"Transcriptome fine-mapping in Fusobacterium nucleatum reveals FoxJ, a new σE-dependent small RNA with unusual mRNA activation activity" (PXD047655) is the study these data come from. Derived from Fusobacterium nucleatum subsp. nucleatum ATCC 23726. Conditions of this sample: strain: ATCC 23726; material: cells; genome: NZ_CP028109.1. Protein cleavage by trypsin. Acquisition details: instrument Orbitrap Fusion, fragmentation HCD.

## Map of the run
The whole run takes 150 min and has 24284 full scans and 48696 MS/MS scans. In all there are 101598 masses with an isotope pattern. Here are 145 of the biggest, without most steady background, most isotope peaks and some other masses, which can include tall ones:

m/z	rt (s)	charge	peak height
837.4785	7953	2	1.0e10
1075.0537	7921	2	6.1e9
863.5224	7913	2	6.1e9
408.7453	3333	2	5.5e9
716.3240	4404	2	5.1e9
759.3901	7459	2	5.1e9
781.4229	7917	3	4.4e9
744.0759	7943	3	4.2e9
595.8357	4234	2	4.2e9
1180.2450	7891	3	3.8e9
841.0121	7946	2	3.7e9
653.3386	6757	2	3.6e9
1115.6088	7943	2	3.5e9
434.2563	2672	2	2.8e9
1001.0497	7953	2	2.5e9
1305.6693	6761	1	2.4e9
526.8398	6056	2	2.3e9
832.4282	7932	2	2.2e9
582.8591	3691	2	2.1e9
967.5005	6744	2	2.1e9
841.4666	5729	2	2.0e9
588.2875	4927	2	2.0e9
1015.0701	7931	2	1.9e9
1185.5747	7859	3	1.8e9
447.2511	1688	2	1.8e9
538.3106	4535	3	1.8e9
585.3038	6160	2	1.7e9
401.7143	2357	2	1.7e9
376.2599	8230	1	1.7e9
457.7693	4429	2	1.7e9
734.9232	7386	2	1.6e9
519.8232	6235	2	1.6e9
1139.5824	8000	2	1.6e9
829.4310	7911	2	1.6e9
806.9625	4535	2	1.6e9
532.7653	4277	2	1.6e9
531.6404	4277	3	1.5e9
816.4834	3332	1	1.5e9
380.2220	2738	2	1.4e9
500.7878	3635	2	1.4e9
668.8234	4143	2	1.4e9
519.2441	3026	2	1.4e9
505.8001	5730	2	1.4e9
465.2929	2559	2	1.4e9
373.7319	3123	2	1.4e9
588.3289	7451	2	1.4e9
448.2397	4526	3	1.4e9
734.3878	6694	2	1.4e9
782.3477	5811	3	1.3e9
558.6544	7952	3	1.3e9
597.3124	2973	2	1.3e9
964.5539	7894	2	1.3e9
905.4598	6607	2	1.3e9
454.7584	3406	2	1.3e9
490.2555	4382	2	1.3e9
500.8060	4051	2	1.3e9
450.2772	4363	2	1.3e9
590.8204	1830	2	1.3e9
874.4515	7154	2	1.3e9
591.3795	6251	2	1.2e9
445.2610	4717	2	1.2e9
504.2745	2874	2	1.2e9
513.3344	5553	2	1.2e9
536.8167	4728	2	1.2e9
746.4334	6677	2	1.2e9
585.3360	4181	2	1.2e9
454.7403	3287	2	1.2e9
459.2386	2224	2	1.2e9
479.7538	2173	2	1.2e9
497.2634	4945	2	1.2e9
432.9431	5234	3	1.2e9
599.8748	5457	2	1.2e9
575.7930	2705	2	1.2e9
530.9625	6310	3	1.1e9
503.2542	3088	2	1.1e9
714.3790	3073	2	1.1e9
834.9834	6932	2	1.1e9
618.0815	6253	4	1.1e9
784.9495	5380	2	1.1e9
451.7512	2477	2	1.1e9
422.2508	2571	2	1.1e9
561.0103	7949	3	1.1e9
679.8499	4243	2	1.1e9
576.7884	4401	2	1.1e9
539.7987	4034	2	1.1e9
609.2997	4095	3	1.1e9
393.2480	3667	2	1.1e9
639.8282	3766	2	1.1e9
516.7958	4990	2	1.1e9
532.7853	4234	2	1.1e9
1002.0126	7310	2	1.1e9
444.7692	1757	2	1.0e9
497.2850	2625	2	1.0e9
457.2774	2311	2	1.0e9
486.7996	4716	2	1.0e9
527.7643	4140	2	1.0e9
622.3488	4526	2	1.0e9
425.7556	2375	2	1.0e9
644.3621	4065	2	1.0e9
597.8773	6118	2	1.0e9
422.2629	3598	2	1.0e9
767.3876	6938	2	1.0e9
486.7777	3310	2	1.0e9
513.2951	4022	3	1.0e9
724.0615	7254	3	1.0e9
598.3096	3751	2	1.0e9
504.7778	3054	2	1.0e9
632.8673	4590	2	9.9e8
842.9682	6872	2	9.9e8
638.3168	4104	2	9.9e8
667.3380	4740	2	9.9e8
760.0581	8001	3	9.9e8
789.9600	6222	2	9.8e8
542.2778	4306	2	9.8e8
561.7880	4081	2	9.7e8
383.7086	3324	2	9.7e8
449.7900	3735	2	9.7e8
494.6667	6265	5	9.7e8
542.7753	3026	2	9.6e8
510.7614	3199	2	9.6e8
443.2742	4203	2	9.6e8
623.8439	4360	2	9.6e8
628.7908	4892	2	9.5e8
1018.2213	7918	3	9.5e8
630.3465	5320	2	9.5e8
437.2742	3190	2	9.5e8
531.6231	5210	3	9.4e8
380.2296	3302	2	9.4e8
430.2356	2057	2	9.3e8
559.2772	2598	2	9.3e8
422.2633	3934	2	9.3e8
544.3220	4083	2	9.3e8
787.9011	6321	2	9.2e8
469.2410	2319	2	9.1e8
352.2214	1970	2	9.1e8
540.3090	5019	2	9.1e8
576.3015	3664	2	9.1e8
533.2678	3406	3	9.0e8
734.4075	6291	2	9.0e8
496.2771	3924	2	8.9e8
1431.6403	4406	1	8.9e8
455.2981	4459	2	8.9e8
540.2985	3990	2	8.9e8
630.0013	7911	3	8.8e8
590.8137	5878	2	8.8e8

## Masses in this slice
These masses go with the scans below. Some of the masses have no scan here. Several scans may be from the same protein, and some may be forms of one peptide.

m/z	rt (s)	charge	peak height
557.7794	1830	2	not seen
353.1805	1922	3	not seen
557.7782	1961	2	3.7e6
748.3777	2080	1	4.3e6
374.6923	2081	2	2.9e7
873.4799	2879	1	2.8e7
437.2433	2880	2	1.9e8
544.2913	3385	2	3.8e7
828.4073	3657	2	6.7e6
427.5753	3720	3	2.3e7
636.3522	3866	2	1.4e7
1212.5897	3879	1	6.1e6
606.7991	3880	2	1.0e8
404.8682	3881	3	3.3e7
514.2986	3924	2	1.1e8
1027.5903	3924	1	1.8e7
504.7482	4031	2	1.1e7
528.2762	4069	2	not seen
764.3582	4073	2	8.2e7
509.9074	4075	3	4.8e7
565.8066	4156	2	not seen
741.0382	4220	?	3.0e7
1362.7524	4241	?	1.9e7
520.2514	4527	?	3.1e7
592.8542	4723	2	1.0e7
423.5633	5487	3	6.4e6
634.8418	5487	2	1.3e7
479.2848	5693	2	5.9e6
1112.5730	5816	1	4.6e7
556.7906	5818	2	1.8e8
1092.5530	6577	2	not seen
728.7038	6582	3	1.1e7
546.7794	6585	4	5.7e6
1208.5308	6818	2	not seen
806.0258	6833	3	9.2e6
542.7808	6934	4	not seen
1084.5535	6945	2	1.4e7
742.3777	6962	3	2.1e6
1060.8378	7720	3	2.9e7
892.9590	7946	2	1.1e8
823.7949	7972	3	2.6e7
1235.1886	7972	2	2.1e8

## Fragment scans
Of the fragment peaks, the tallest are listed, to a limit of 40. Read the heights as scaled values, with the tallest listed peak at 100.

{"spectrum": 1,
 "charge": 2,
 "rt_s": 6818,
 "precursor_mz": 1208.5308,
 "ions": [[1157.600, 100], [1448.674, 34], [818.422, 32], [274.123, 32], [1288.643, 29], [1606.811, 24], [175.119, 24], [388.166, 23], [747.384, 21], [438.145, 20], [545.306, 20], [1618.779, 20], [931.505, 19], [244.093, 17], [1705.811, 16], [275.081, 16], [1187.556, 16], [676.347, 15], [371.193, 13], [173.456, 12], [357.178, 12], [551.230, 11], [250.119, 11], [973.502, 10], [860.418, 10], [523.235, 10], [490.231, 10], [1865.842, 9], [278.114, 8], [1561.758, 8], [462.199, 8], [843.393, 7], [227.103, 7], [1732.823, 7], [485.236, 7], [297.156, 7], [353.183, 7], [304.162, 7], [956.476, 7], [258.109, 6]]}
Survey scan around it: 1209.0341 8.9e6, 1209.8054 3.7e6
Peptide: LC(cam)NYC(cam)SGLC(cam)MPEIAAMGALER
Conf.: 99%
Peak annotations: y1 (175.119) | internal-PE (227.103) | internal-NY-CO (250.119) | b2 (274.123) | internal-C(cam)N (275.081) | internal-NY (278.114) | y2 (304.162) | internal-GALE (371.193) | b3 (388.166) | internal-C(cam)NY (438.145) | a4 (523.235) | y5 (545.306) | b4 (551.230) | y6 (676.347) | y7 (747.384) | y8 (818.422) | y9 (931.505) | y11 (1157.600) | y12 (1288.643) | y13 (1448.674) | y14 (1561.758) | y15 (1618.779) | y16 (1705.811) | y17 (1865.842)

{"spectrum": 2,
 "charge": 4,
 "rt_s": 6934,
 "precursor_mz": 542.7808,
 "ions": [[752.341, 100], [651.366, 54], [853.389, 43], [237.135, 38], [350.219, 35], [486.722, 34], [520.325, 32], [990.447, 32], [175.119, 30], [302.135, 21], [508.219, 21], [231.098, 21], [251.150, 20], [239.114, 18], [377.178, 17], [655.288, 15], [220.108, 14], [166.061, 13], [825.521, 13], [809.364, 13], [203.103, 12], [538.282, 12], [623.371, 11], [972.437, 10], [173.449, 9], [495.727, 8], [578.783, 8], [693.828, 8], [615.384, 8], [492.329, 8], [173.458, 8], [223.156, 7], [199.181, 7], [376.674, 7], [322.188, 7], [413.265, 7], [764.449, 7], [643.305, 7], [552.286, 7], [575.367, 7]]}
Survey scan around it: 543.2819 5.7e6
Peptide: VHLLGMLTEAIHTPFMSDR
Conf.: 99%
Peak annotations: y1 (175.119) | internal-TE-CO (203.103) | internal-HL-CO (223.156) | internal-TE (231.098) | b2 (237.135) | internal-HT (239.114) | internal-HL (251.150) | internal-TEA (302.135) | internal-AIH (322.188) | b3 (350.219) | y6++ (376.674) | y3 (377.178) | y8-H2O++ (486.722) | a5 (492.329) | y8++ (495.727) | y4 (508.219) | b5 (520.325) | parent-H2O++++ (538.282) | y10-H2O++ (578.783) | a6 (623.371) | y11-H2O++ (643.305) | b6 (651.366) | y5 (655.288) | y12-H2O++ (693.828) | y6 (752.341) | b7 (764.449) | y7 (853.389) | y8-H2O (972.437) | y8 (990.447)

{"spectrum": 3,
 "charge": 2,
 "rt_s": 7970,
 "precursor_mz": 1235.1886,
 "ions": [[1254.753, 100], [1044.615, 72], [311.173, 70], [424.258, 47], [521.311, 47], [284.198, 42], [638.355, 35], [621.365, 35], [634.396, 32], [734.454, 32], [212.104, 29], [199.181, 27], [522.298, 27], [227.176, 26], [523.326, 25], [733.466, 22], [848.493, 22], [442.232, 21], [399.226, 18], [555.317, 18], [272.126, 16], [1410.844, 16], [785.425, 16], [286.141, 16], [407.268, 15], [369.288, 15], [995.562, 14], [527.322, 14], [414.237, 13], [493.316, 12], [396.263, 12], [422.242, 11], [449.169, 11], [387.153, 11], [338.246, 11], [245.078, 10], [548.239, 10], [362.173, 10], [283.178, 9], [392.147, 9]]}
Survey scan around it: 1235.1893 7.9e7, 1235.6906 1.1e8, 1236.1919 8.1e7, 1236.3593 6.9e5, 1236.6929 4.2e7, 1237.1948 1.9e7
Peptide: LLGIDGVDEFGVPLPNVIVDFIK
Conf.: 90%
Peak annotations: a2 (199.181) | b2 (227.176) | internal-DGV (272.126) | b3 (284.198) | internal-GID (286.141) | internal-PNV (311.173) | internal-VDF (362.173) | internal-DGVD (387.153) | internal-DEF (392.147) | internal-LGID (399.226) | y3 (407.268) | internal-PLPN (422.242) | internal-LPNV (424.258) | internal-DEFG (449.169) | internal-PLPNV (521.311) | y4 (522.298) | internal-PNVIV (523.326) | y5 (621.365) | internal-PLPNVI (634.396) | internal-PNVIVD (638.355) | y6 (734.454) | y9 (1044.615) | y11 (1254.753) | y13 (1410.844)

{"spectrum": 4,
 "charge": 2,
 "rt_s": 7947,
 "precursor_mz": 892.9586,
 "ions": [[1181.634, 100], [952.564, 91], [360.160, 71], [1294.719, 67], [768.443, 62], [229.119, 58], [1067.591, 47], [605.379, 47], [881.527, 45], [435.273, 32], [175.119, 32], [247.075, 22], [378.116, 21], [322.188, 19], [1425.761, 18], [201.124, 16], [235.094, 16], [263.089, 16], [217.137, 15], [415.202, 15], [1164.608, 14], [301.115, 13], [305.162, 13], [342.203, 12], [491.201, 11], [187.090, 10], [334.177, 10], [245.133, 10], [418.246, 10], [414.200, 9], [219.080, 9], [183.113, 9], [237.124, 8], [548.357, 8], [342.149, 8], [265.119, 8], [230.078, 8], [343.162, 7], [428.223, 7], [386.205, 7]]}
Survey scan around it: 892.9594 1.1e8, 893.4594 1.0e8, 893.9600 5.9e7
Peptide: LDMMLNDALYGILFR
Conf.: 99%
Peak annotations: y1 (175.119) | a2 (201.124) | internal-ML-CO (217.137) | internal-DM-CO (219.080) | b2 (229.119) | internal-ND (230.078) | internal-MM-CO (235.094) | internal-ML (245.133) | internal-DM (247.075) | internal-MM (263.089) | internal-NDA (301.115) | y2-NH3 (305.162) | y2 (322.188) | internal-LYG (334.177) | b3-H2O (342.149) | internal-LND (343.162) | b3 (360.160) | internal-DMM (378.116) | internal-LNDA (414.200) | y3-NH3 (418.246) | y3 (435.273) | b4 (491.201) | y4 (548.357) | y5 (605.379) | y6 (768.443) | y7 (881.527) | y8 (952.564) | y9 (1067.591) | y10-NH3 (1164.608) | y10 (1181.634) | y11 (1294.719) | y12 (1425.761)

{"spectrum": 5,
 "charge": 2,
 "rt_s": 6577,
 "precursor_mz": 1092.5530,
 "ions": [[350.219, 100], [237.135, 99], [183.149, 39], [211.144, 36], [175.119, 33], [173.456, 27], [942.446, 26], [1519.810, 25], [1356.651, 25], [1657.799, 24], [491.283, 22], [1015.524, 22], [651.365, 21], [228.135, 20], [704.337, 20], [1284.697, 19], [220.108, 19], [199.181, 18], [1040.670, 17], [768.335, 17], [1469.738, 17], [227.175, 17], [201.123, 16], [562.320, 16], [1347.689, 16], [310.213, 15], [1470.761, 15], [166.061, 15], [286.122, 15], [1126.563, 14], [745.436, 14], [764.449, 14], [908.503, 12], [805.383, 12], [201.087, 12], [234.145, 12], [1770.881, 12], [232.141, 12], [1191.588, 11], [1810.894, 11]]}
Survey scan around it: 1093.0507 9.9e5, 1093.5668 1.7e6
Compared with scan 2, this peptide measures about 16.00 Da heavier. The peaks in common include scan 2's b2, b3, b6, b7 and y1. Shifted by that mass: scan 2's y6 to 768.335.
Peptide: VHLLGMLTEAIHTPFM(ox)SDR
Conf.: 90%
Peak annotations: y1 (175.119) | b2 (237.135) | b3 (350.219) | b6 (651.365) | y6-CH4SO (704.337) | b7 (764.449) | y6 (768.335) | y7-CH4SO (805.383) | y8-CH4SO (942.446) | y10-CH4SO (1126.563) | y12-CH4SO (1356.651) | y13-CH4SO (1469.738) | y15-CH4SO (1657.799) | y16-CH4SO (1770.881)

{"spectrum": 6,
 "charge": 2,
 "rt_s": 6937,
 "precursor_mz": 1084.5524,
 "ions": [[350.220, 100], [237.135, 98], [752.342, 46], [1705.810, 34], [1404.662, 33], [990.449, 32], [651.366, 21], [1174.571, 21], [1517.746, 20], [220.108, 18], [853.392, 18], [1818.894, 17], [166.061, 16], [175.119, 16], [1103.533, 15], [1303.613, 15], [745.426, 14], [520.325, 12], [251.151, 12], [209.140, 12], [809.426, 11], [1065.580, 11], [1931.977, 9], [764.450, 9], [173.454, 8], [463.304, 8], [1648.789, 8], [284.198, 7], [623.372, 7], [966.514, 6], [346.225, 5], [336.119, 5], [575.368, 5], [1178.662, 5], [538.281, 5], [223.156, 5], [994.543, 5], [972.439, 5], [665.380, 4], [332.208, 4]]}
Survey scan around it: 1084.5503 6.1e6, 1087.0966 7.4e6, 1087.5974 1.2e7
Same neutral mass as scan 2, at another charge and at about the same time. Recurring here: scan 2's b3, b5, b6, b7, y1, y6, y7 and y8.
Peptide: VHLLGMLTEAIHTPFMSDR
Conf.: 99%
Peak annotations: y1 (175.119) | a2 (209.140) | internal-HL-CO (223.156) | b2 (237.135) | internal-HL (251.151) | internal-LLG (284.198) | b3-H2O (332.208) | b3 (350.220) | b4 (463.304) | b5 (520.325) | a6 (623.372) | b6 (651.366) | y6 (752.342) | b7 (764.450) | y7 (853.392) | y8-H2O (972.439) | y8 (990.449) | b9 (994.543) | b10 (1065.580) | y9 (1103.533) | y10 (1174.571) | b11 (1178.662) | y11 (1303.613) | y12 (1404.662) | y13 (1517.746) | y14 (1648.789) | y15 (1705.810) | y16 (1818.894) | y17 (1931.977)

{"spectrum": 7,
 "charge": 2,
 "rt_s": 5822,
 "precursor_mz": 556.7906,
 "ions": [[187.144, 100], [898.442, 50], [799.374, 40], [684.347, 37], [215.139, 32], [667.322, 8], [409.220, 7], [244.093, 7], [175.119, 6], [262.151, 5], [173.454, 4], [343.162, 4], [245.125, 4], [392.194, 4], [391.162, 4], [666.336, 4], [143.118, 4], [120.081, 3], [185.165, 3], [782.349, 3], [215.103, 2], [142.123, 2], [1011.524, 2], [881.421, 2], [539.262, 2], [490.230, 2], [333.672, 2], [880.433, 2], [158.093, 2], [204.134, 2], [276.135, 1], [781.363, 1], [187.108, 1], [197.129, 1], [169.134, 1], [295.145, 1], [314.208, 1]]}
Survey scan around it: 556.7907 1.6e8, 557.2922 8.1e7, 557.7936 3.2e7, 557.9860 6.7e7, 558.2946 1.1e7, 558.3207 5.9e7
Peptide: TLVDQFFSR
Conf.: 99%
Peak annotations: imm(F) (120.081) | y1-NH3 (158.093) | y1 (175.119) | internal-VD-CO (187.108) | a2 (187.144) | b2-H2O (197.129) | internal-VD (215.103) | b2 (215.139) | internal-DQ (244.093) | y2-NH3 (245.125) | y2 (262.151) | internal-QF (276.135) | internal-FF (295.145) | b3 (314.208) | y5-H2O++ (333.672) | internal-VDQ (343.162) | internal-DQF (391.162) | y3-NH3 (392.194) | y3 (409.220) | internal-VDQF (490.230) | y4-NH3 (539.262) | y5-H2O (666.336) | y5-NH3 (667.322) | y5 (684.347) | y6-H2O (781.363) | y6-NH3 (782.349) | y6 (799.374) | y7-H2O (880.433) | y7-NH3 (881.421) | y7 (898.442) | y8 (1011.524)

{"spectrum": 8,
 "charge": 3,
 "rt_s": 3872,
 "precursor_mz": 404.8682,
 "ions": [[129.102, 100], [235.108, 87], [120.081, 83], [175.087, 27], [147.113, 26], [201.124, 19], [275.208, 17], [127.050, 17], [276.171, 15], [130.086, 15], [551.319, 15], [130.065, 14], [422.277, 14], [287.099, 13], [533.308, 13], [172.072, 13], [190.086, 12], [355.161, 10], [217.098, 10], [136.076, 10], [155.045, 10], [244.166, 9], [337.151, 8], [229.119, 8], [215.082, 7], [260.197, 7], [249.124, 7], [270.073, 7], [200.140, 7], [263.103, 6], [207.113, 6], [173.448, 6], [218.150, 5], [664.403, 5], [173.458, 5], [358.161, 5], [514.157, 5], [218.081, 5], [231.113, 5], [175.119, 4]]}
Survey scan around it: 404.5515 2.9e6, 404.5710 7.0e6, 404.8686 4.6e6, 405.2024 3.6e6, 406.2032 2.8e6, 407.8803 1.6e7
Peptide: DFGNDIEFKK
Conf.: 99%
Peak annotations: imm(F) (120.081) | y1-H2O (129.102) | y1-NH3 (130.086) | y1 (147.113) | internal-GN (172.072) | internal-DI-CO (201.124) | internal-DI (229.119) | a2 (235.108) | b2 (263.103) | y2 (275.208) | internal-FK (276.171) | internal-GND (287.099) | internal-DIE (358.161) | y3 (422.277) | y4-H2O (533.308) | y4 (551.319) | y5 (664.403)

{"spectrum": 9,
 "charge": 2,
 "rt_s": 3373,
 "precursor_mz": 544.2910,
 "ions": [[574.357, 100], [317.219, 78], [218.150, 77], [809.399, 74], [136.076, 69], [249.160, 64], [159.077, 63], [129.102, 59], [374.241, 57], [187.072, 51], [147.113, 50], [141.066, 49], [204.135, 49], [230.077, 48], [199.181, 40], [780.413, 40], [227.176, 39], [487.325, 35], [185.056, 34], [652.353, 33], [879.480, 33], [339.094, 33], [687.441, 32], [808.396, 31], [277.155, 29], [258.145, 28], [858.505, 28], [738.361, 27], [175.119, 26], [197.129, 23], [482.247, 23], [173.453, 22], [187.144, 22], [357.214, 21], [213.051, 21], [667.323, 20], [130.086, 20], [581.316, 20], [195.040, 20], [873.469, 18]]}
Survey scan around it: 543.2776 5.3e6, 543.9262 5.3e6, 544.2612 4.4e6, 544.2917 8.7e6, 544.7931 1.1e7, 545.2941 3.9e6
Peptide: DNGNISLGVAK
Conf.: 99%
Peak annotations: y1-H2O (129.102) | y1-NH3 (130.086) | y1 (147.113) | b2-NH3 (213.051) | y2 (218.150) | b2 (230.077) | internal-SLG (258.145) | y3 (317.219) | y4-NH3 (357.214) | y4 (374.241) | y5 (487.325) | y6 (574.357) | y7 (687.441) | y9 (858.505)

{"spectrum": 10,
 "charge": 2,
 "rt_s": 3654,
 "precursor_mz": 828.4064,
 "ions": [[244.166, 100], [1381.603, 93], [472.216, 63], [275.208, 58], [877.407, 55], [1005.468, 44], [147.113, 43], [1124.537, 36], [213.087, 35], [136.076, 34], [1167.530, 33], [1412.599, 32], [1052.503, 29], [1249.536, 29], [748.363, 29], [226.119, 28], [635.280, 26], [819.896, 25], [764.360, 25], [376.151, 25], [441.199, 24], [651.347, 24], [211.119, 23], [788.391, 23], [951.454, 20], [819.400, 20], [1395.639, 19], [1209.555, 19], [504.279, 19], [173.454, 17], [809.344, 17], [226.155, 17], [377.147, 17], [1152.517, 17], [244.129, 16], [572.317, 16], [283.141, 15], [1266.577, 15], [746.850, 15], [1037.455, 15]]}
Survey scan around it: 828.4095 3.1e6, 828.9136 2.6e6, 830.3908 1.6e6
Peptide: AREDYLEQFGGDKK
Conf.: 99%
Peak annotations: imm(Y) (136.076) | y1 (147.113) | b2-NH3 (211.119) | internal-DK (244.129) | y2 (275.208) | internal-FGGD (377.147) | b4 (472.216) | y5 (504.279) | b5 (635.280) | y6 (651.347) | b6 (748.363) | parent-H2O++ (819.400) | parent-NH3++ (819.896) | b7 (877.407) | b8 (1005.468) | b10 (1209.555) | b11 (1266.577) | b12 (1381.603)

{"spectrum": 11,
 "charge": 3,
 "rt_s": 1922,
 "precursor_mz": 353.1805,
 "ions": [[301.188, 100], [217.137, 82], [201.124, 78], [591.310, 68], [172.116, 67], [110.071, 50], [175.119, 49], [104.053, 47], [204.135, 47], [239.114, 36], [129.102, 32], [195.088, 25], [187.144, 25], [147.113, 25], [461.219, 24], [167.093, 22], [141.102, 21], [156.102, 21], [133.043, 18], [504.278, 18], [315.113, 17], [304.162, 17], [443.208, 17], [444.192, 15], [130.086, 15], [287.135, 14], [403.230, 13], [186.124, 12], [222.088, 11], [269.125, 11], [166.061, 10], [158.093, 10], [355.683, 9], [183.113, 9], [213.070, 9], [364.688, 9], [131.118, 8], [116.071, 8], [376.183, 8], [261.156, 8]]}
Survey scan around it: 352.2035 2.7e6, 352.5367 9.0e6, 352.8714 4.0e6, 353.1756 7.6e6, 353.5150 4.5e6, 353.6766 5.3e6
Peptide: DITHSTVER
Conf.: 99%
Peak annotations: imm(H) (110.071) | y1-NH3 (158.093) | y1 (175.119) | a2 (201.124) | y2-NH3 (287.135) | y2 (304.162) | y6-H2O++ (355.683) | y6++ (364.688) | y3 (403.230) | y4 (504.278) | y5 (591.310)

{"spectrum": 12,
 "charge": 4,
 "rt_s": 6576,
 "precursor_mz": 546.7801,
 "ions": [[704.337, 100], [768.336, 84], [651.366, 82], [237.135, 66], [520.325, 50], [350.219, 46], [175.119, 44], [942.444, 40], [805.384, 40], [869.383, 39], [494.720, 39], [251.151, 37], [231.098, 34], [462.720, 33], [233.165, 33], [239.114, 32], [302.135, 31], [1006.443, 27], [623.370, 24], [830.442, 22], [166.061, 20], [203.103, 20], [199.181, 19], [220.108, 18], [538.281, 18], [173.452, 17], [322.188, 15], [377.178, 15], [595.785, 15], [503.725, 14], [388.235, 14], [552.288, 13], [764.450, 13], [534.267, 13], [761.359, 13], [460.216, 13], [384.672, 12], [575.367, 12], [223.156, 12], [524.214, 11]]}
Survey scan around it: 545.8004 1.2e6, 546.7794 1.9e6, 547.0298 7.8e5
The same neutral mass as scan 5, at another charge and at about the same time. The peaks in common include scan 5's b2, b3, b6, b7, y1 and y6.
Peptide: VHLLGMLTEAIHTPFM(ox)SDR
Conf.: 99%
Peak annotations: y1 (175.119) | internal-TE-CO (203.103) | internal-HL-CO (223.156) | internal-TE (231.098) | b2 (237.135) | internal-HT (239.114) | internal-HL (251.151) | internal-TEA (302.135) | internal-AIH (322.188) | b3 (350.219) | y3 (377.178) | y6++ (384.672) | y4-CH4SO (460.216) | y8-H2O++ (494.720) | y8++ (503.725) | b5 (520.325) | y4 (524.214) | y10++ (595.785) | a6 (623.370) | b6 (651.366) | y6-CH4SO (704.337) | b7 (764.450) | y6 (768.336) | y7-CH4SO (805.384) | y7 (869.383) | y8-CH4SO (942.444) | y8 (1006.443)

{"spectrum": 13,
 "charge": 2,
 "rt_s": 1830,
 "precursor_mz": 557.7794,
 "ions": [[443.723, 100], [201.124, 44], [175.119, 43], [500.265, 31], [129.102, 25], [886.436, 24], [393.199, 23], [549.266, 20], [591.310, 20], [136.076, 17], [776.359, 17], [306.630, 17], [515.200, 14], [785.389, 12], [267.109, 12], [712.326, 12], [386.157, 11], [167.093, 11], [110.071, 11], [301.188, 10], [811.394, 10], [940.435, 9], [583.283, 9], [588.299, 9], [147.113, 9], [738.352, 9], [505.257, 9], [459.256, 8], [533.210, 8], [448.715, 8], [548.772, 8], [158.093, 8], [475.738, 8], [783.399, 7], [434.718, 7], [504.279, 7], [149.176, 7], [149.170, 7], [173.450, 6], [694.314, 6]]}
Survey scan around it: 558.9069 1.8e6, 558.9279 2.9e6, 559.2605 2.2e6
Against scan 11, this peptide measures about 57.02 Da heavier. Shared peaks include scan 11's y1, y4 and y5. Shifted by that mass, divided by the ion's charge: scan 11's y6++ to 393.199.
Peptide: DITH(cam)STVER
Conf.: 90%
Peak annotations: imm(H) (110.071) | y1-NH3 (158.093) | y1 (175.119) | a2 (201.124) | y6++ (393.199) | y7-H2O++ (434.718) | y7++ (443.723) | y8++ (500.265) | y4 (504.279) | parent-H2O++ (548.772) | parent-NH3++ (549.266) | y5 (591.310) | b6-H2O (694.314) | b6 (712.326) | a7 (783.399) | y6 (785.389) | b7 (811.394) | y7 (886.436) | b8 (940.435)

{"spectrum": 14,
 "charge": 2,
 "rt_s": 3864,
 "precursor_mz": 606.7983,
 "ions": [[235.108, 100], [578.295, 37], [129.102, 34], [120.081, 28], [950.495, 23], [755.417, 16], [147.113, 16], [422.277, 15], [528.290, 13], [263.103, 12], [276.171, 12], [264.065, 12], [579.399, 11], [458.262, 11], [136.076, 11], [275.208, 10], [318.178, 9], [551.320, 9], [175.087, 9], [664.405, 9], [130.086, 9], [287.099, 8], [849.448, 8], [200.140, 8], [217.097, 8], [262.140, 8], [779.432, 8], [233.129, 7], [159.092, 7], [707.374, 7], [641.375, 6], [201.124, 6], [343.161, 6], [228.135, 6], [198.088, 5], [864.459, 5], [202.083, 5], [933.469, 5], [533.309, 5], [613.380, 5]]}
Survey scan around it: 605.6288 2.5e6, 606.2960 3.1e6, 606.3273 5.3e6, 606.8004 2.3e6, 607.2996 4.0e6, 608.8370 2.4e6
The same neutral mass as scan 8, in a different charge state and at about the same time. The peaks in common include scan 8's b2, y1, y2, y3, y4 and y5.
Peptide: DFGNDIEFKK
Conf.: 99%
Peak annotations: imm(F) (120.081) | y1-H2O (129.102) | y1-NH3 (130.086) | y1 (147.113) | a2 (235.108) | b2 (263.103) | y2 (275.208) | internal-FK (276.171) | internal-GND (287.099) | internal-NDI (343.161) | y3 (422.277) | y4-H2O (533.309) | y4 (551.320) | y5 (664.405) | y6 (779.432) | y8-NH3 (933.469) | y8 (950.495)
Likely co-fragmented peptide: RLSGNLNIGANPTAQYK, charge 3, m/z 606.33; its peaks: b5 (528.290) | b6 (641.375) | y6 (707.374) | b7 (755.417)

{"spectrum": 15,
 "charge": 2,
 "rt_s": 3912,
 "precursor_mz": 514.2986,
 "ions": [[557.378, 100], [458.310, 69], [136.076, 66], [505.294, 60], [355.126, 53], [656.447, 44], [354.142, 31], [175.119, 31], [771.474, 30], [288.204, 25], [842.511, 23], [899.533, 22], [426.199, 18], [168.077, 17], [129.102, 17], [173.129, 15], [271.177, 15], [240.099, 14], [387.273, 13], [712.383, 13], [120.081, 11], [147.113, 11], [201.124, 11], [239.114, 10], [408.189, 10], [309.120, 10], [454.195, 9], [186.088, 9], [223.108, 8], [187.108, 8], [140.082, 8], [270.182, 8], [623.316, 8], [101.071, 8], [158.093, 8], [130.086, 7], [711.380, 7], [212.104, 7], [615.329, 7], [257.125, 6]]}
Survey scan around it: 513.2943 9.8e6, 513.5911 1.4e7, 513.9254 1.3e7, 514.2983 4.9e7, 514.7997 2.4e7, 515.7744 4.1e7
Peptide: QGADVVAVIR
Conf.: 99%
Peak annotations: a1 (101.071) | a2 (158.093) | b2-H2O (168.077) | y1 (175.119) | b2 (186.088) | b3-H2O (239.114) | b3-NH3 (240.099) | b3 (257.125) | internal-VVA (270.182) | y2-NH3 (271.177) | y2 (288.204) | b4-H2O (354.142) | b4-NH3 (355.126) | y3 (387.273) | b5-NH3 (454.195) | y4 (458.310) | parent-H2O++ (505.294) | y5 (557.378) | b7-H2O (623.316) | y6 (656.447) | y7 (771.474) | y8 (842.511) | y9 (899.533)

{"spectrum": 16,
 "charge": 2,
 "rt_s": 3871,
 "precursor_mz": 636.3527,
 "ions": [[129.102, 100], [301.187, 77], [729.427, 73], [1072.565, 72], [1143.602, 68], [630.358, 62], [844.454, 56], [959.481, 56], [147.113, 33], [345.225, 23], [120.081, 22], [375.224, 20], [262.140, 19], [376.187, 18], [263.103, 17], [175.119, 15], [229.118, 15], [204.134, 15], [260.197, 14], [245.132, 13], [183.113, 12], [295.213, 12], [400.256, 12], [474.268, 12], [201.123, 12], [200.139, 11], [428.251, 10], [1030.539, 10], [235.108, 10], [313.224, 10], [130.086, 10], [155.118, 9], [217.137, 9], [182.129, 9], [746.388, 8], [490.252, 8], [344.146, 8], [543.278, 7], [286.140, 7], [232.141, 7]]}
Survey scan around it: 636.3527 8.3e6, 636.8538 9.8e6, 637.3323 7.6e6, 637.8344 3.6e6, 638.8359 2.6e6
Peptide: KALDDVGVELGR
Conf.: 99%
Peak annotations: y1 (175.119) | b2-H2O (182.129) | b2-NH3 (183.113) | b2 (200.139) | internal-LD-CO (201.123) | internal-LD (229.118) | y2 (232.141) | internal-GVE (286.140) | b3-H2O (295.213) | b3 (313.224) | internal-LDD (344.146) | y3 (345.225) | b4 (428.251) | y4 (474.268) | b5 (543.278) | y6 (630.358) | y7 (729.427) | y8 (844.454) | y9 (959.481) | y10 (1072.565) | y11 (1143.602)
Likely co-fragmented peptide: SGVGGGIC(cam)SVVPGK, charge 2, m/z 637.33; its peaks: y1 (147.113) | y2 (204.134) | y3 (301.187) | y4 (400.256) | y7 (746.388) | y11 (1030.539)

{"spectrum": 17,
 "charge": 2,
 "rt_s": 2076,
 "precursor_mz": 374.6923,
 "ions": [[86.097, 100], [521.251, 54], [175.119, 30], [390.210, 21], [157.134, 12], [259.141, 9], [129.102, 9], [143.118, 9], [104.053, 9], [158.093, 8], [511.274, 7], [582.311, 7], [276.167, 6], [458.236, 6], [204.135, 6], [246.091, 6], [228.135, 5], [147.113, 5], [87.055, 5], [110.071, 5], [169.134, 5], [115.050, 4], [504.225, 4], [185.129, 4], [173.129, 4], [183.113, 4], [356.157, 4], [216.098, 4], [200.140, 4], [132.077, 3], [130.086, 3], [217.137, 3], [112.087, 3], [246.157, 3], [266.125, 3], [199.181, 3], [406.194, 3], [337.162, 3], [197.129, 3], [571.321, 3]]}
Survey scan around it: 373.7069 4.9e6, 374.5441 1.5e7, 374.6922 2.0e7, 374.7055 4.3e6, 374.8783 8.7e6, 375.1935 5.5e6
Peptide: GGIMNTR
Conf.: 90%
Peak annotations: imm(L/I) (86.097) | a2 (87.055) | imm(M) (104.053) | imm(R-NH3) (112.087) | b2 (115.050) | y1-NH3 (158.093) | y1 (175.119) | a3 (200.140) | internal-NT (216.098) | b3 (228.135) | internal-MN (246.091) | y2-NH3 (259.141) | y2 (276.167) | y3 (390.210) | y4-NH3 (504.225) | y4 (521.251)

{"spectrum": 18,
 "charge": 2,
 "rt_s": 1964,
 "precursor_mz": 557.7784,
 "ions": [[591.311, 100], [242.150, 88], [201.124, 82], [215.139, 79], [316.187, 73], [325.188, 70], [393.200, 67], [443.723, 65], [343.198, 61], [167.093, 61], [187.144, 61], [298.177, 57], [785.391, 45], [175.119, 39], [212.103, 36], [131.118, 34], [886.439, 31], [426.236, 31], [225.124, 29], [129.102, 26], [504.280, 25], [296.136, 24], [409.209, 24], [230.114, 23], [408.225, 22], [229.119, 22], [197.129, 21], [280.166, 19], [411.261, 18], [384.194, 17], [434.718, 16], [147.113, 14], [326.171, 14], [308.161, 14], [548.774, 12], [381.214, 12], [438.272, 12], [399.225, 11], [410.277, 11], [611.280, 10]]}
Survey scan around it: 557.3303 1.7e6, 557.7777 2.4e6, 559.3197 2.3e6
The same precursor as scan 13, but 2 min later. Shared peaks include scan 13's y1, y4, y5, y6, y6++, y7 and y7++.
Peptide: DITH(cam)STVER
Conf.: 90%
Peak annotations: y1 (175.119) | a2 (201.124) | b2 (229.119) | y6-H2O++ (384.194) | y6++ (393.200) | y7-H2O++ (434.718) | y7++ (443.723) | y4 (504.280) | parent-H2O++ (548.774) | y5 (591.311) | b5 (611.280) | y6 (785.391) | y7 (886.439)

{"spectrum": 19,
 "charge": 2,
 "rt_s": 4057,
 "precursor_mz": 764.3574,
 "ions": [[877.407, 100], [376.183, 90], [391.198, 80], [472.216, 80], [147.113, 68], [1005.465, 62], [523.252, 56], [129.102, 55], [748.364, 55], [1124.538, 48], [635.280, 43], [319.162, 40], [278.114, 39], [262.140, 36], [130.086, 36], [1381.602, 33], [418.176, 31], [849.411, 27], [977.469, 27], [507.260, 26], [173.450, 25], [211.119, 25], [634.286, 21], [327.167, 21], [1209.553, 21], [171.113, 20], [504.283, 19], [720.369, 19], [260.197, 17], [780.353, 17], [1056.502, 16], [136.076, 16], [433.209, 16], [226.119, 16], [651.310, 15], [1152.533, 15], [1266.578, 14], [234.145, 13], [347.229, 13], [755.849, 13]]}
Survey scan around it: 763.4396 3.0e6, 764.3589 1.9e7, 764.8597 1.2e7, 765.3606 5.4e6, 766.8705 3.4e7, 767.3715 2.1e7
Against scan 10, the neutral mass is about 128.10 Da lighter. Shared peaks include that scan's b5, b6, b7, b8, b10, b11, b12 and y1. Shifted by that mass: that scan's y5 to 376.183 (y4 here), y6 to 523.252 (y5 here).
Peptide: AREDYLEQFGGDK
Conf.: 99%
Peak annotations: y1-H2O (129.102) | y1-NH3 (130.086) | imm(Y) (136.076) | y1 (147.113) | b2-NH3 (211.119) | y2 (262.140) | y3 (319.162) | y4 (376.183) | b4 (472.216) | y5 (523.252) | y6-NH3 (634.286) | b5 (635.280) | y6 (651.310) | a6 (720.369) | b6 (748.364) | parent-NH3++ (755.849) | y7 (780.353) | a7 (849.411) | b7 (877.407) | a8 (977.469) | b8 (1005.465) | y9 (1056.502) | a9 (1124.538) | b9 (1152.533) | b10 (1209.553) | b11 (1266.578) | b12 (1381.602)

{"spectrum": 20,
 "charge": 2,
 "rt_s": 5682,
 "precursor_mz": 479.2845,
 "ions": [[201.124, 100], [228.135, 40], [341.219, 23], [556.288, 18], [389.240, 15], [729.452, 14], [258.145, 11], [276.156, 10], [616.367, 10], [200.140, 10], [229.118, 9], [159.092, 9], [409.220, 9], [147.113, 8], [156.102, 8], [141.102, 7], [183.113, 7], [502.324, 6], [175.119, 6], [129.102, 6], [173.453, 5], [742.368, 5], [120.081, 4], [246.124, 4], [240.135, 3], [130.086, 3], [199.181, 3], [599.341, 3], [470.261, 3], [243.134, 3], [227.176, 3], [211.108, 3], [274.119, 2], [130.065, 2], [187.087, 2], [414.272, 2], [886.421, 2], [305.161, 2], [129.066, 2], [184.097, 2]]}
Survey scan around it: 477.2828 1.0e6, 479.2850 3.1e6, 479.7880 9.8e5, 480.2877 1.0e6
Peptide: DIINILEK
Conf.: 99%
Peak annotations: y1-H2O (129.102) | y1-NH3 (130.086) | y1 (147.113) | internal-II-CO (199.181) | internal-IN-CO (200.140) | a2 (201.124) | b2-H2O (211.108) | internal-II (227.176) | internal-IN (228.135) | b2 (229.118) | internal-LE (243.134) | y2-H2O (258.145) | y2 (276.156) | internal-IIN (341.219) | y3 (389.240) | internal-NILE (470.261) | y4 (502.324) | y5-NH3 (599.341) | y5 (616.367) | y6 (729.452)

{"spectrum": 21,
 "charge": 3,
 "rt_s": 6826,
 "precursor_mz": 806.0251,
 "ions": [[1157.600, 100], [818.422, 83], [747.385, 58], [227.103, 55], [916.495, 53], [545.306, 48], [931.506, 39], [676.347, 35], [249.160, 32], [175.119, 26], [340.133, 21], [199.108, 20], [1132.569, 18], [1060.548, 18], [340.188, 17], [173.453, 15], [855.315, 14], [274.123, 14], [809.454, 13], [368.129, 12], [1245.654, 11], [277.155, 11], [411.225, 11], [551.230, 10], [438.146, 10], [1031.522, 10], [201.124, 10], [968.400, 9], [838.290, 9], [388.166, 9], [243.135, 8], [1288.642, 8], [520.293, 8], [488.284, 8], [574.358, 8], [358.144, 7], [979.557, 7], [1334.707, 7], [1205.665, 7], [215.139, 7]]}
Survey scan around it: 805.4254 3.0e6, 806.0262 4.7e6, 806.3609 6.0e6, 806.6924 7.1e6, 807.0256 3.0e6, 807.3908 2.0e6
The same neutral mass as scan 1, in a different charge state and at about the same time. Shared peaks include scan 1's y1, y5, y6, y7, y8, y9, y11 and y12.
Peptide: LC(cam)NYC(cam)SGLC(cam)MPEIAAMGALER
Conf.: 99%
Peak annotations: y1 (175.119) | internal-PE-CO (199.108) | internal-EI-CO (215.139) | internal-PE (227.103) | internal-EI (243.135) | b2 (274.123) | internal-MPE-H2O (340.133) | internal-PEI (340.188) | internal-MPE (358.144) | b3 (388.166) | internal-PEIA (411.225) | internal-C(cam)NY (438.146) | y4 (488.284) | y5 (545.306) | b4 (551.230) | y6 (676.347) | y7 (747.385) | y8 (818.422) | b7-NH3 (838.290) | b7 (855.315) | y9 (931.506) | b8 (968.400) | y10 (1060.548) | y11 (1157.600) | y12 (1288.642)

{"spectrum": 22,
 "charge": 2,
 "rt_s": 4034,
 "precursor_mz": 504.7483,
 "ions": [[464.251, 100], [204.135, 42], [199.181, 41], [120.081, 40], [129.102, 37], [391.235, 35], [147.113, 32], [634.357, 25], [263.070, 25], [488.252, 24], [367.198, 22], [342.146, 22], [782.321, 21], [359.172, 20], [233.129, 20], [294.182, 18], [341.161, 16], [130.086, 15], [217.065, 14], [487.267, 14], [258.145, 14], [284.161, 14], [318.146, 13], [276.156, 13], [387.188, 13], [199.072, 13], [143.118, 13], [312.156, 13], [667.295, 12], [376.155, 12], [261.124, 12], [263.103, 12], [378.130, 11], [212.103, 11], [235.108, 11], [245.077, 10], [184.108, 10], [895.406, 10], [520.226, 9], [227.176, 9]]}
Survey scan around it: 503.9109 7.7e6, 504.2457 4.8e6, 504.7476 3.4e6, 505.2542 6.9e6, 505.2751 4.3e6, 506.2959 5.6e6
Peptide: ILDFDEEK
Conf.: 99%
Peak annotations: imm(F) (120.081) | y1-H2O (129.102) | y1-NH3 (130.086) | y1 (147.113) | a2 (199.181) | b2 (227.176) | y2-H2O (258.145) | y2 (276.156) | internal-DFD (378.130) | y3-H2O (387.188) | y4 (520.226) | y5 (667.295) | y6 (782.321) | y7 (895.406)
Likely co-fragmented peptide: M(ox)DLGLPYGK, charge 2, m/z 505.25; its peaks: y2 (204.135) | b2 (263.070) | y3 (367.198) | b3 (376.155) | y4 (464.251) | y6 (634.357)

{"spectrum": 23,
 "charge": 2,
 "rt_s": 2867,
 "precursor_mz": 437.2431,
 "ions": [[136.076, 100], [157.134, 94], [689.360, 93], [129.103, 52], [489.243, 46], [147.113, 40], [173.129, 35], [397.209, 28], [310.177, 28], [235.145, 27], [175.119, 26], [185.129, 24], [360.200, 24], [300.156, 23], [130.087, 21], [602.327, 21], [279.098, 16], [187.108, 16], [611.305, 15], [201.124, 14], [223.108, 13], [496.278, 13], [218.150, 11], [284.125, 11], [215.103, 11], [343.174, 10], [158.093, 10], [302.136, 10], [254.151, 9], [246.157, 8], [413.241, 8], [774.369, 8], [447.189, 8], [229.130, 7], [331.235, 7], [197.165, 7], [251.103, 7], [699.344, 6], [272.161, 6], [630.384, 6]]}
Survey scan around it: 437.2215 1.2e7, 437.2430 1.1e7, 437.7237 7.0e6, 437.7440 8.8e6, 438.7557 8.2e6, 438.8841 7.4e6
Peptide: ALSIENAR
Conf.: 99%
Peak annotations: a2 (157.134) | y1-NH3 (158.093) | internal-LS-CO (173.129) | y1 (175.119) | b2 (185.129) | internal-LS (201.124) | y2-NH3 (229.130) | y2 (246.157) | b3-H2O (254.151) | b3 (272.161) | y3-NH3 (343.174) | y3 (360.200) | y4 (489.243) | b5-H2O (496.278) | y5 (602.327) | b6-NH3 (611.305) | y6 (689.360)

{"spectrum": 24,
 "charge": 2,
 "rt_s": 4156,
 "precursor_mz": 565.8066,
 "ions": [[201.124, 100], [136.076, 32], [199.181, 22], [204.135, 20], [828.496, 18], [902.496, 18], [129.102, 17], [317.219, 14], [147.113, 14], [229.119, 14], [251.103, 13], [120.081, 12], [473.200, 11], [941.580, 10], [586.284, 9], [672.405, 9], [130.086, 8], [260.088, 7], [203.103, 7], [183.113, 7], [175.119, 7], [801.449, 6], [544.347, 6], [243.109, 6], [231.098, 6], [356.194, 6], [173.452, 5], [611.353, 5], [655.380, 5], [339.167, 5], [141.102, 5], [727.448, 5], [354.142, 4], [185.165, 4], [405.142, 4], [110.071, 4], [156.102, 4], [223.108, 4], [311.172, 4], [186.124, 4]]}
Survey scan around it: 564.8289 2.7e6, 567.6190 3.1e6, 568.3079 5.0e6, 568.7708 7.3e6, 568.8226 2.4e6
Peptide: DITEQNILGK
Conf.: 99%
Peak annotations: y1-H2O (129.102) | y1-NH3 (130.086) | y1 (147.113) | y2-H2O (186.124) | a2 (201.124) | internal-TE-CO (203.103) | y2 (204.135) | b2 (229.119) | internal-TE (231.098) | internal-QN (243.109) | y3 (317.219) | internal-QNI (356.194) | internal-TEQN (473.200) | y5 (544.347) | y6-NH3 (655.380) | y6 (672.405) | y7 (801.449) | y8 (902.496)

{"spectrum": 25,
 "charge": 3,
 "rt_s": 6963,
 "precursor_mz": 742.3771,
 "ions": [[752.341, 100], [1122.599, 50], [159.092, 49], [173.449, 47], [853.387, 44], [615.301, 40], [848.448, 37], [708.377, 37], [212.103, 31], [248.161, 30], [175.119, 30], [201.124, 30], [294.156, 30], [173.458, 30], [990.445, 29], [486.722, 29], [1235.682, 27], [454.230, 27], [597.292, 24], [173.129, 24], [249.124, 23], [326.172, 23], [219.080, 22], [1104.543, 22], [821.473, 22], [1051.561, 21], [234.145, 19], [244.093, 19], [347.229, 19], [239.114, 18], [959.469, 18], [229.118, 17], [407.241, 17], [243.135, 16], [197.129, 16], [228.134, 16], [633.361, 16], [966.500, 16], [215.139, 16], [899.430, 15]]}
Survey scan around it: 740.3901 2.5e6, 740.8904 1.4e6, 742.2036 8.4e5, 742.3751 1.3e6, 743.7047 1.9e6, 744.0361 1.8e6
Relative to scan 2, this peptide measures about 57.02 Da heavier. Shared peaks include scan 2's y1, y6, y7 and y8. Moved by the same mass: scan 2's b2 to 294.156, b3 to 407.241, b7 to 821.473.
Peptide: VH(cam)LLGMLTEAIHTPFMSDR
Conf.: 70%
Peak annotations: y1 (175.119) | internal-LT-H2O (197.129) | internal-LT (215.139) | internal-MS (219.080) | internal-HT (239.114) | b2 (294.156) | b3 (407.241) | y8-H2O++ (486.722) | y6 (752.341) | b7 (821.473) | y7 (853.387) | y8 (990.445) | b9 (1051.561) | b10 (1122.599) | b11 (1235.682)

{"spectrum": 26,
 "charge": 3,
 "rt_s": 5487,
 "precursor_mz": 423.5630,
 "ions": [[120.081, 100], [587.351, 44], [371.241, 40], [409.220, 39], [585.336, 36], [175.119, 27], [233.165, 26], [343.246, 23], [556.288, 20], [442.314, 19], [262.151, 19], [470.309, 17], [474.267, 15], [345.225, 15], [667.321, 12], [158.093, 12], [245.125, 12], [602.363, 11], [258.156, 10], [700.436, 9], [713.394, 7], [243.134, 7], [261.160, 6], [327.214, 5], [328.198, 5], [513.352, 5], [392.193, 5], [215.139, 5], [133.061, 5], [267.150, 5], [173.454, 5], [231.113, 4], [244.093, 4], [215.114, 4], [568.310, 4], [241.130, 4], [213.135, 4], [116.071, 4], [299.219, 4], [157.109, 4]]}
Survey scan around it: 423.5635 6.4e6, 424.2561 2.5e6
Relative to scan 7, the neutral mass is about 156.10 Da heavier. The peaks in common include scan 7's y1, y2 and y3. Moved by the same mass: that scan's b2 to 371.241 (b3 here), b3 to 470.309 (b4 here).
Peptide: RTLVDQFFSR
Conf.: 99%
Peak annotations: imm(F) (120.081) | y1-H2O (157.109) | y1-NH3 (158.093) | y1 (175.119) | internal-TL (215.139) | b2-NH3 (241.130) | internal-DQ (244.093) | y2-NH3 (245.125) | b2 (258.156) | y2 (262.151) | a3 (343.246) | b3 (371.241) | y3-NH3 (392.193) | y3 (409.220) | a4 (442.314) | b4 (470.309) | y4 (556.288) | b5-NH3 (568.310) | b5 (585.336) | y5-NH3 (667.321) | b6 (713.394)

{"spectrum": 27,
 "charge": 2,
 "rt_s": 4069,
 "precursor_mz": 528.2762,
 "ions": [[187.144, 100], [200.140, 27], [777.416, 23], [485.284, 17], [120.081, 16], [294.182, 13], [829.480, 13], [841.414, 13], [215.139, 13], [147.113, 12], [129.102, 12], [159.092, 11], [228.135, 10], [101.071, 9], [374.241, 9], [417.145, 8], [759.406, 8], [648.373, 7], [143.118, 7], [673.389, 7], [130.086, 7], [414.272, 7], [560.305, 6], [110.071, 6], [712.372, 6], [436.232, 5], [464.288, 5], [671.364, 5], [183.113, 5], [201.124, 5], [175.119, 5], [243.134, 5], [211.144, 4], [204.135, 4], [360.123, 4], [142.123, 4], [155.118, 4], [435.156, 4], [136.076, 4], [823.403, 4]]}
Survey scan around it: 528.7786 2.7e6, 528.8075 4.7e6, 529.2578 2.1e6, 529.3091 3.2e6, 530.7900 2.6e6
Peptide: TIETM(ox)GIFK
Conf.: 99%
Peak annotations: imm(F) (120.081) | y1-H2O (129.102) | y1-NH3 (130.086) | y1 (147.113) | a2 (187.144) | b2 (215.139) | internal-IE (243.134) | y2 (294.182) | internal-ETM(ox)G (435.156) | y4 (464.288) | y6-CH4SO (648.373) | y6 (712.372) | y7-CH4SO (777.416) | y7-H2O (823.403) | y7 (841.414)
Likely co-fragmented peptide: NIGVIADGGIK, charge 2, m/z 528.81; its peaks: b2 (228.135) | y4 (374.241) | y6 (560.305) | y7 (673.389) | y9 (829.480)

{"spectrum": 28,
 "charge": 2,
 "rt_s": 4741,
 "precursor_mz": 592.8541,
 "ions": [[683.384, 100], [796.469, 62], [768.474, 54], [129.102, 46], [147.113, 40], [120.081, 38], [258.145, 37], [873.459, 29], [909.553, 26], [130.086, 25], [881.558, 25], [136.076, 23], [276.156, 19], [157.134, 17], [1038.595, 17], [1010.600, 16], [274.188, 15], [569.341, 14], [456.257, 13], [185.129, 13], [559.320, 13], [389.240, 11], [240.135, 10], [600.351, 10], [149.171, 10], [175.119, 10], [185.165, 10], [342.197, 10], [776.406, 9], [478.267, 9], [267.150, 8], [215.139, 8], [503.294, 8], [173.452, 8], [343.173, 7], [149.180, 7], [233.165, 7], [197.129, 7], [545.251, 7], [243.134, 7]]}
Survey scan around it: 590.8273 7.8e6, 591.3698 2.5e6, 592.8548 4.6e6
Compared with scan 20, the neutral mass is about 227.14 Da heavier. The peaks in common include that scan's y1, y2 and y3. Moved by the same mass: scan 20's b2 to 456.257 (b4 here).
Peptide: ARDIINILEK
Conf.: 99%
Peak annotations: y1-H2O (129.102) | y1-NH3 (130.086) | y1 (147.113) | internal-LE-CO (215.139) | internal-LE (243.134) | y2-H2O (258.145) | y2 (276.156) | b6++ (342.197) | b3 (343.173) | y3 (389.240) | b4 (456.257) | b5 (569.341) | b6 (683.384) | a7 (768.474) | b7 (796.469) | a8 (881.558) | b8 (909.553) | a9 (1010.600) | b9 (1038.595)

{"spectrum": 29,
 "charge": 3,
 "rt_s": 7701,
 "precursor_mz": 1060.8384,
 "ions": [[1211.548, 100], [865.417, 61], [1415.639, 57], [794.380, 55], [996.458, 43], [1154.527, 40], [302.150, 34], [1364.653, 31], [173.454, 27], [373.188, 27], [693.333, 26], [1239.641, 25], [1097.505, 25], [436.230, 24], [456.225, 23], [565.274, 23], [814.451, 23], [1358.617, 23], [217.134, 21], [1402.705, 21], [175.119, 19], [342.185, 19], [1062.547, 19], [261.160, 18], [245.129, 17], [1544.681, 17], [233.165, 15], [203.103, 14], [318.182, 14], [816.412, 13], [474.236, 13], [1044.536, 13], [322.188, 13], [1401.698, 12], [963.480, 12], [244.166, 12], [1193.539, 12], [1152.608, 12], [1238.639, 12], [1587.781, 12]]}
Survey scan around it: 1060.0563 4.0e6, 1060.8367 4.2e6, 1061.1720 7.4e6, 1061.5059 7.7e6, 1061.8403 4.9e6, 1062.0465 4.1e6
Peptide: TTGQSLLDFVPFGATTEGFGGTMATQENFR
Conf.: 99%
Peak annotations: y1 (175.119) | b2 (203.103) | internal-PF-CO (217.134) | internal-PF (245.129) | internal-PFG (302.150) | y2 (322.188) | internal-PFGA (373.188) | y3 (436.230) | internal-PFGAT (474.236) | y4 (565.274) | y5 (693.333) | y6 (794.380) | b8 (816.412) | y7 (865.417) | b9 (963.480) | y8 (996.458) | b10-H2O (1044.536) | b10 (1062.547) | y9 (1097.505) | y10 (1154.527) | y11-H2O (1193.539) | y11 (1211.548) | y12 (1358.617) | y13 (1415.639) | y14 (1544.681)

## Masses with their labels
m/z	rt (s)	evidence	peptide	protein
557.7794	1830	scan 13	DITH(cam)STVER	FN1863
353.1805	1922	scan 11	DITHSTVER	FN1863
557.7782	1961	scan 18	DITH(cam)STVER	FN1863
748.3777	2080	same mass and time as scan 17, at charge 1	GGIMNTR	FN1863
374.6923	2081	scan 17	GGIMNTR	FN1863
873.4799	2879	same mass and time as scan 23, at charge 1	ALSIENAR	FN1863
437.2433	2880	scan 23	ALSIENAR	FN1863
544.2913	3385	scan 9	DNGNISLGVAK	FN1863
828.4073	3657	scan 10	AREDYLEQFGGDKK	FN1863
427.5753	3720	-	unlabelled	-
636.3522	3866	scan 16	KALDDVGVELGR	FN1863
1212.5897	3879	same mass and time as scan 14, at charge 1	DFGNDIEFKK	FN1863
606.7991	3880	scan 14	DFGNDIEFKK	FN1863
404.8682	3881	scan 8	DFGNDIEFKK	FN1863
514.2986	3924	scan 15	QGADVVAVIR	FN1863
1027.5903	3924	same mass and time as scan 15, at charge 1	QGADVVAVIR	FN1863
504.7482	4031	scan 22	ILDFDEEK	Dinuclear metal center protein, YbgI family (D5RBS2)
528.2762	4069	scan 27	TIETM(ox)GIFK	FN1863
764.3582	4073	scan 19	AREDYLEQFGGDK	FN1863
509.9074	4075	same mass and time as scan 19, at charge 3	AREDYLEQFGGDK	FN1863
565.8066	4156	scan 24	DITEQNILGK	Dinuclear metal center protein, YbgI family (D5RBS2)
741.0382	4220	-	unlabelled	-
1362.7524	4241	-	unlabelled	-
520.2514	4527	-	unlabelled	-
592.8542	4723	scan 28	ARDIINILEK	Dinuclear metal center protein, YbgI family (D5RBS2)
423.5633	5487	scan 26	RTLVDQFFSR	FN1863
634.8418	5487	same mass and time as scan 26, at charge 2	RTLVDQFFSR	FN1863
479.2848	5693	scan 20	DIINILEK	Dinuclear metal center protein, YbgI family (D5RBS2)
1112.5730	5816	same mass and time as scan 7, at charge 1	TLVDQFFSR	FN1863
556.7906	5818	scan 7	TLVDQFFSR	FN1863
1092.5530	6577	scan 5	VHLLGMLTEAIHTPFM(ox)SDR	FN1863
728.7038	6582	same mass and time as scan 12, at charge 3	VHLLGMLTEAIHTPFM(ox)SDR	FN1863
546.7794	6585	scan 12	VHLLGMLTEAIHTPFM(ox)SDR	FN1863
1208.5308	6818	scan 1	LC(cam)NYC(cam)SGLC(cam)MPEIAAMGALER	FN1863
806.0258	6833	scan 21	LC(cam)NYC(cam)SGLC(cam)MPEIAAMGALER	FN1863
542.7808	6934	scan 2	VHLLGMLTEAIHTPFMSDR	FN1863
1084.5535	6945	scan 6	VHLLGMLTEAIHTPFMSDR	FN1863
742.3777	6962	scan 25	VH(cam)LLGMLTEAIHTPFMSDR (uncertain)	FN1863, if the peptide is right
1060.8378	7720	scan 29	TTGQSLLDFVPFGATTEGFGGTMATQENFR	FN1863
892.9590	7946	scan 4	LDMMLNDALYGILFR	FN1863
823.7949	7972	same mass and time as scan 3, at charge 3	LLGIDGVDEFGVPLPNVIVDFIK	FN1863
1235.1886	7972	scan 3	LLGIDGVDEFGVPLPNVIVDFIK	FN1863

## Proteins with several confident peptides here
- Scans 1, 2, 3, 4, 5, 6, 7, 8, 9, 10, 11, 12, 13, 14, 15, 16, 17, 18, 19, 21, 23, 26, 27 and 29: 17 peptides of Lysine 5,6-aminomutase alpha subunit (FN1863, Q8RHX7). These scans cover residues 44-77, 121-129, 136-149, 175-214, 218-229, 233-268, 274-283, 403-429, 437-453 and 467-475 of its 518 residues. Scan 25 may belong here too.
- Scans 20, 22, 24 and 28: 4 peptides of Dinuclear metal center protein, YbgI family (HMPREF0397_0657, D5RBS2). These scans cover residues 3-12, 74-83 and 124-131 of its 258 residues.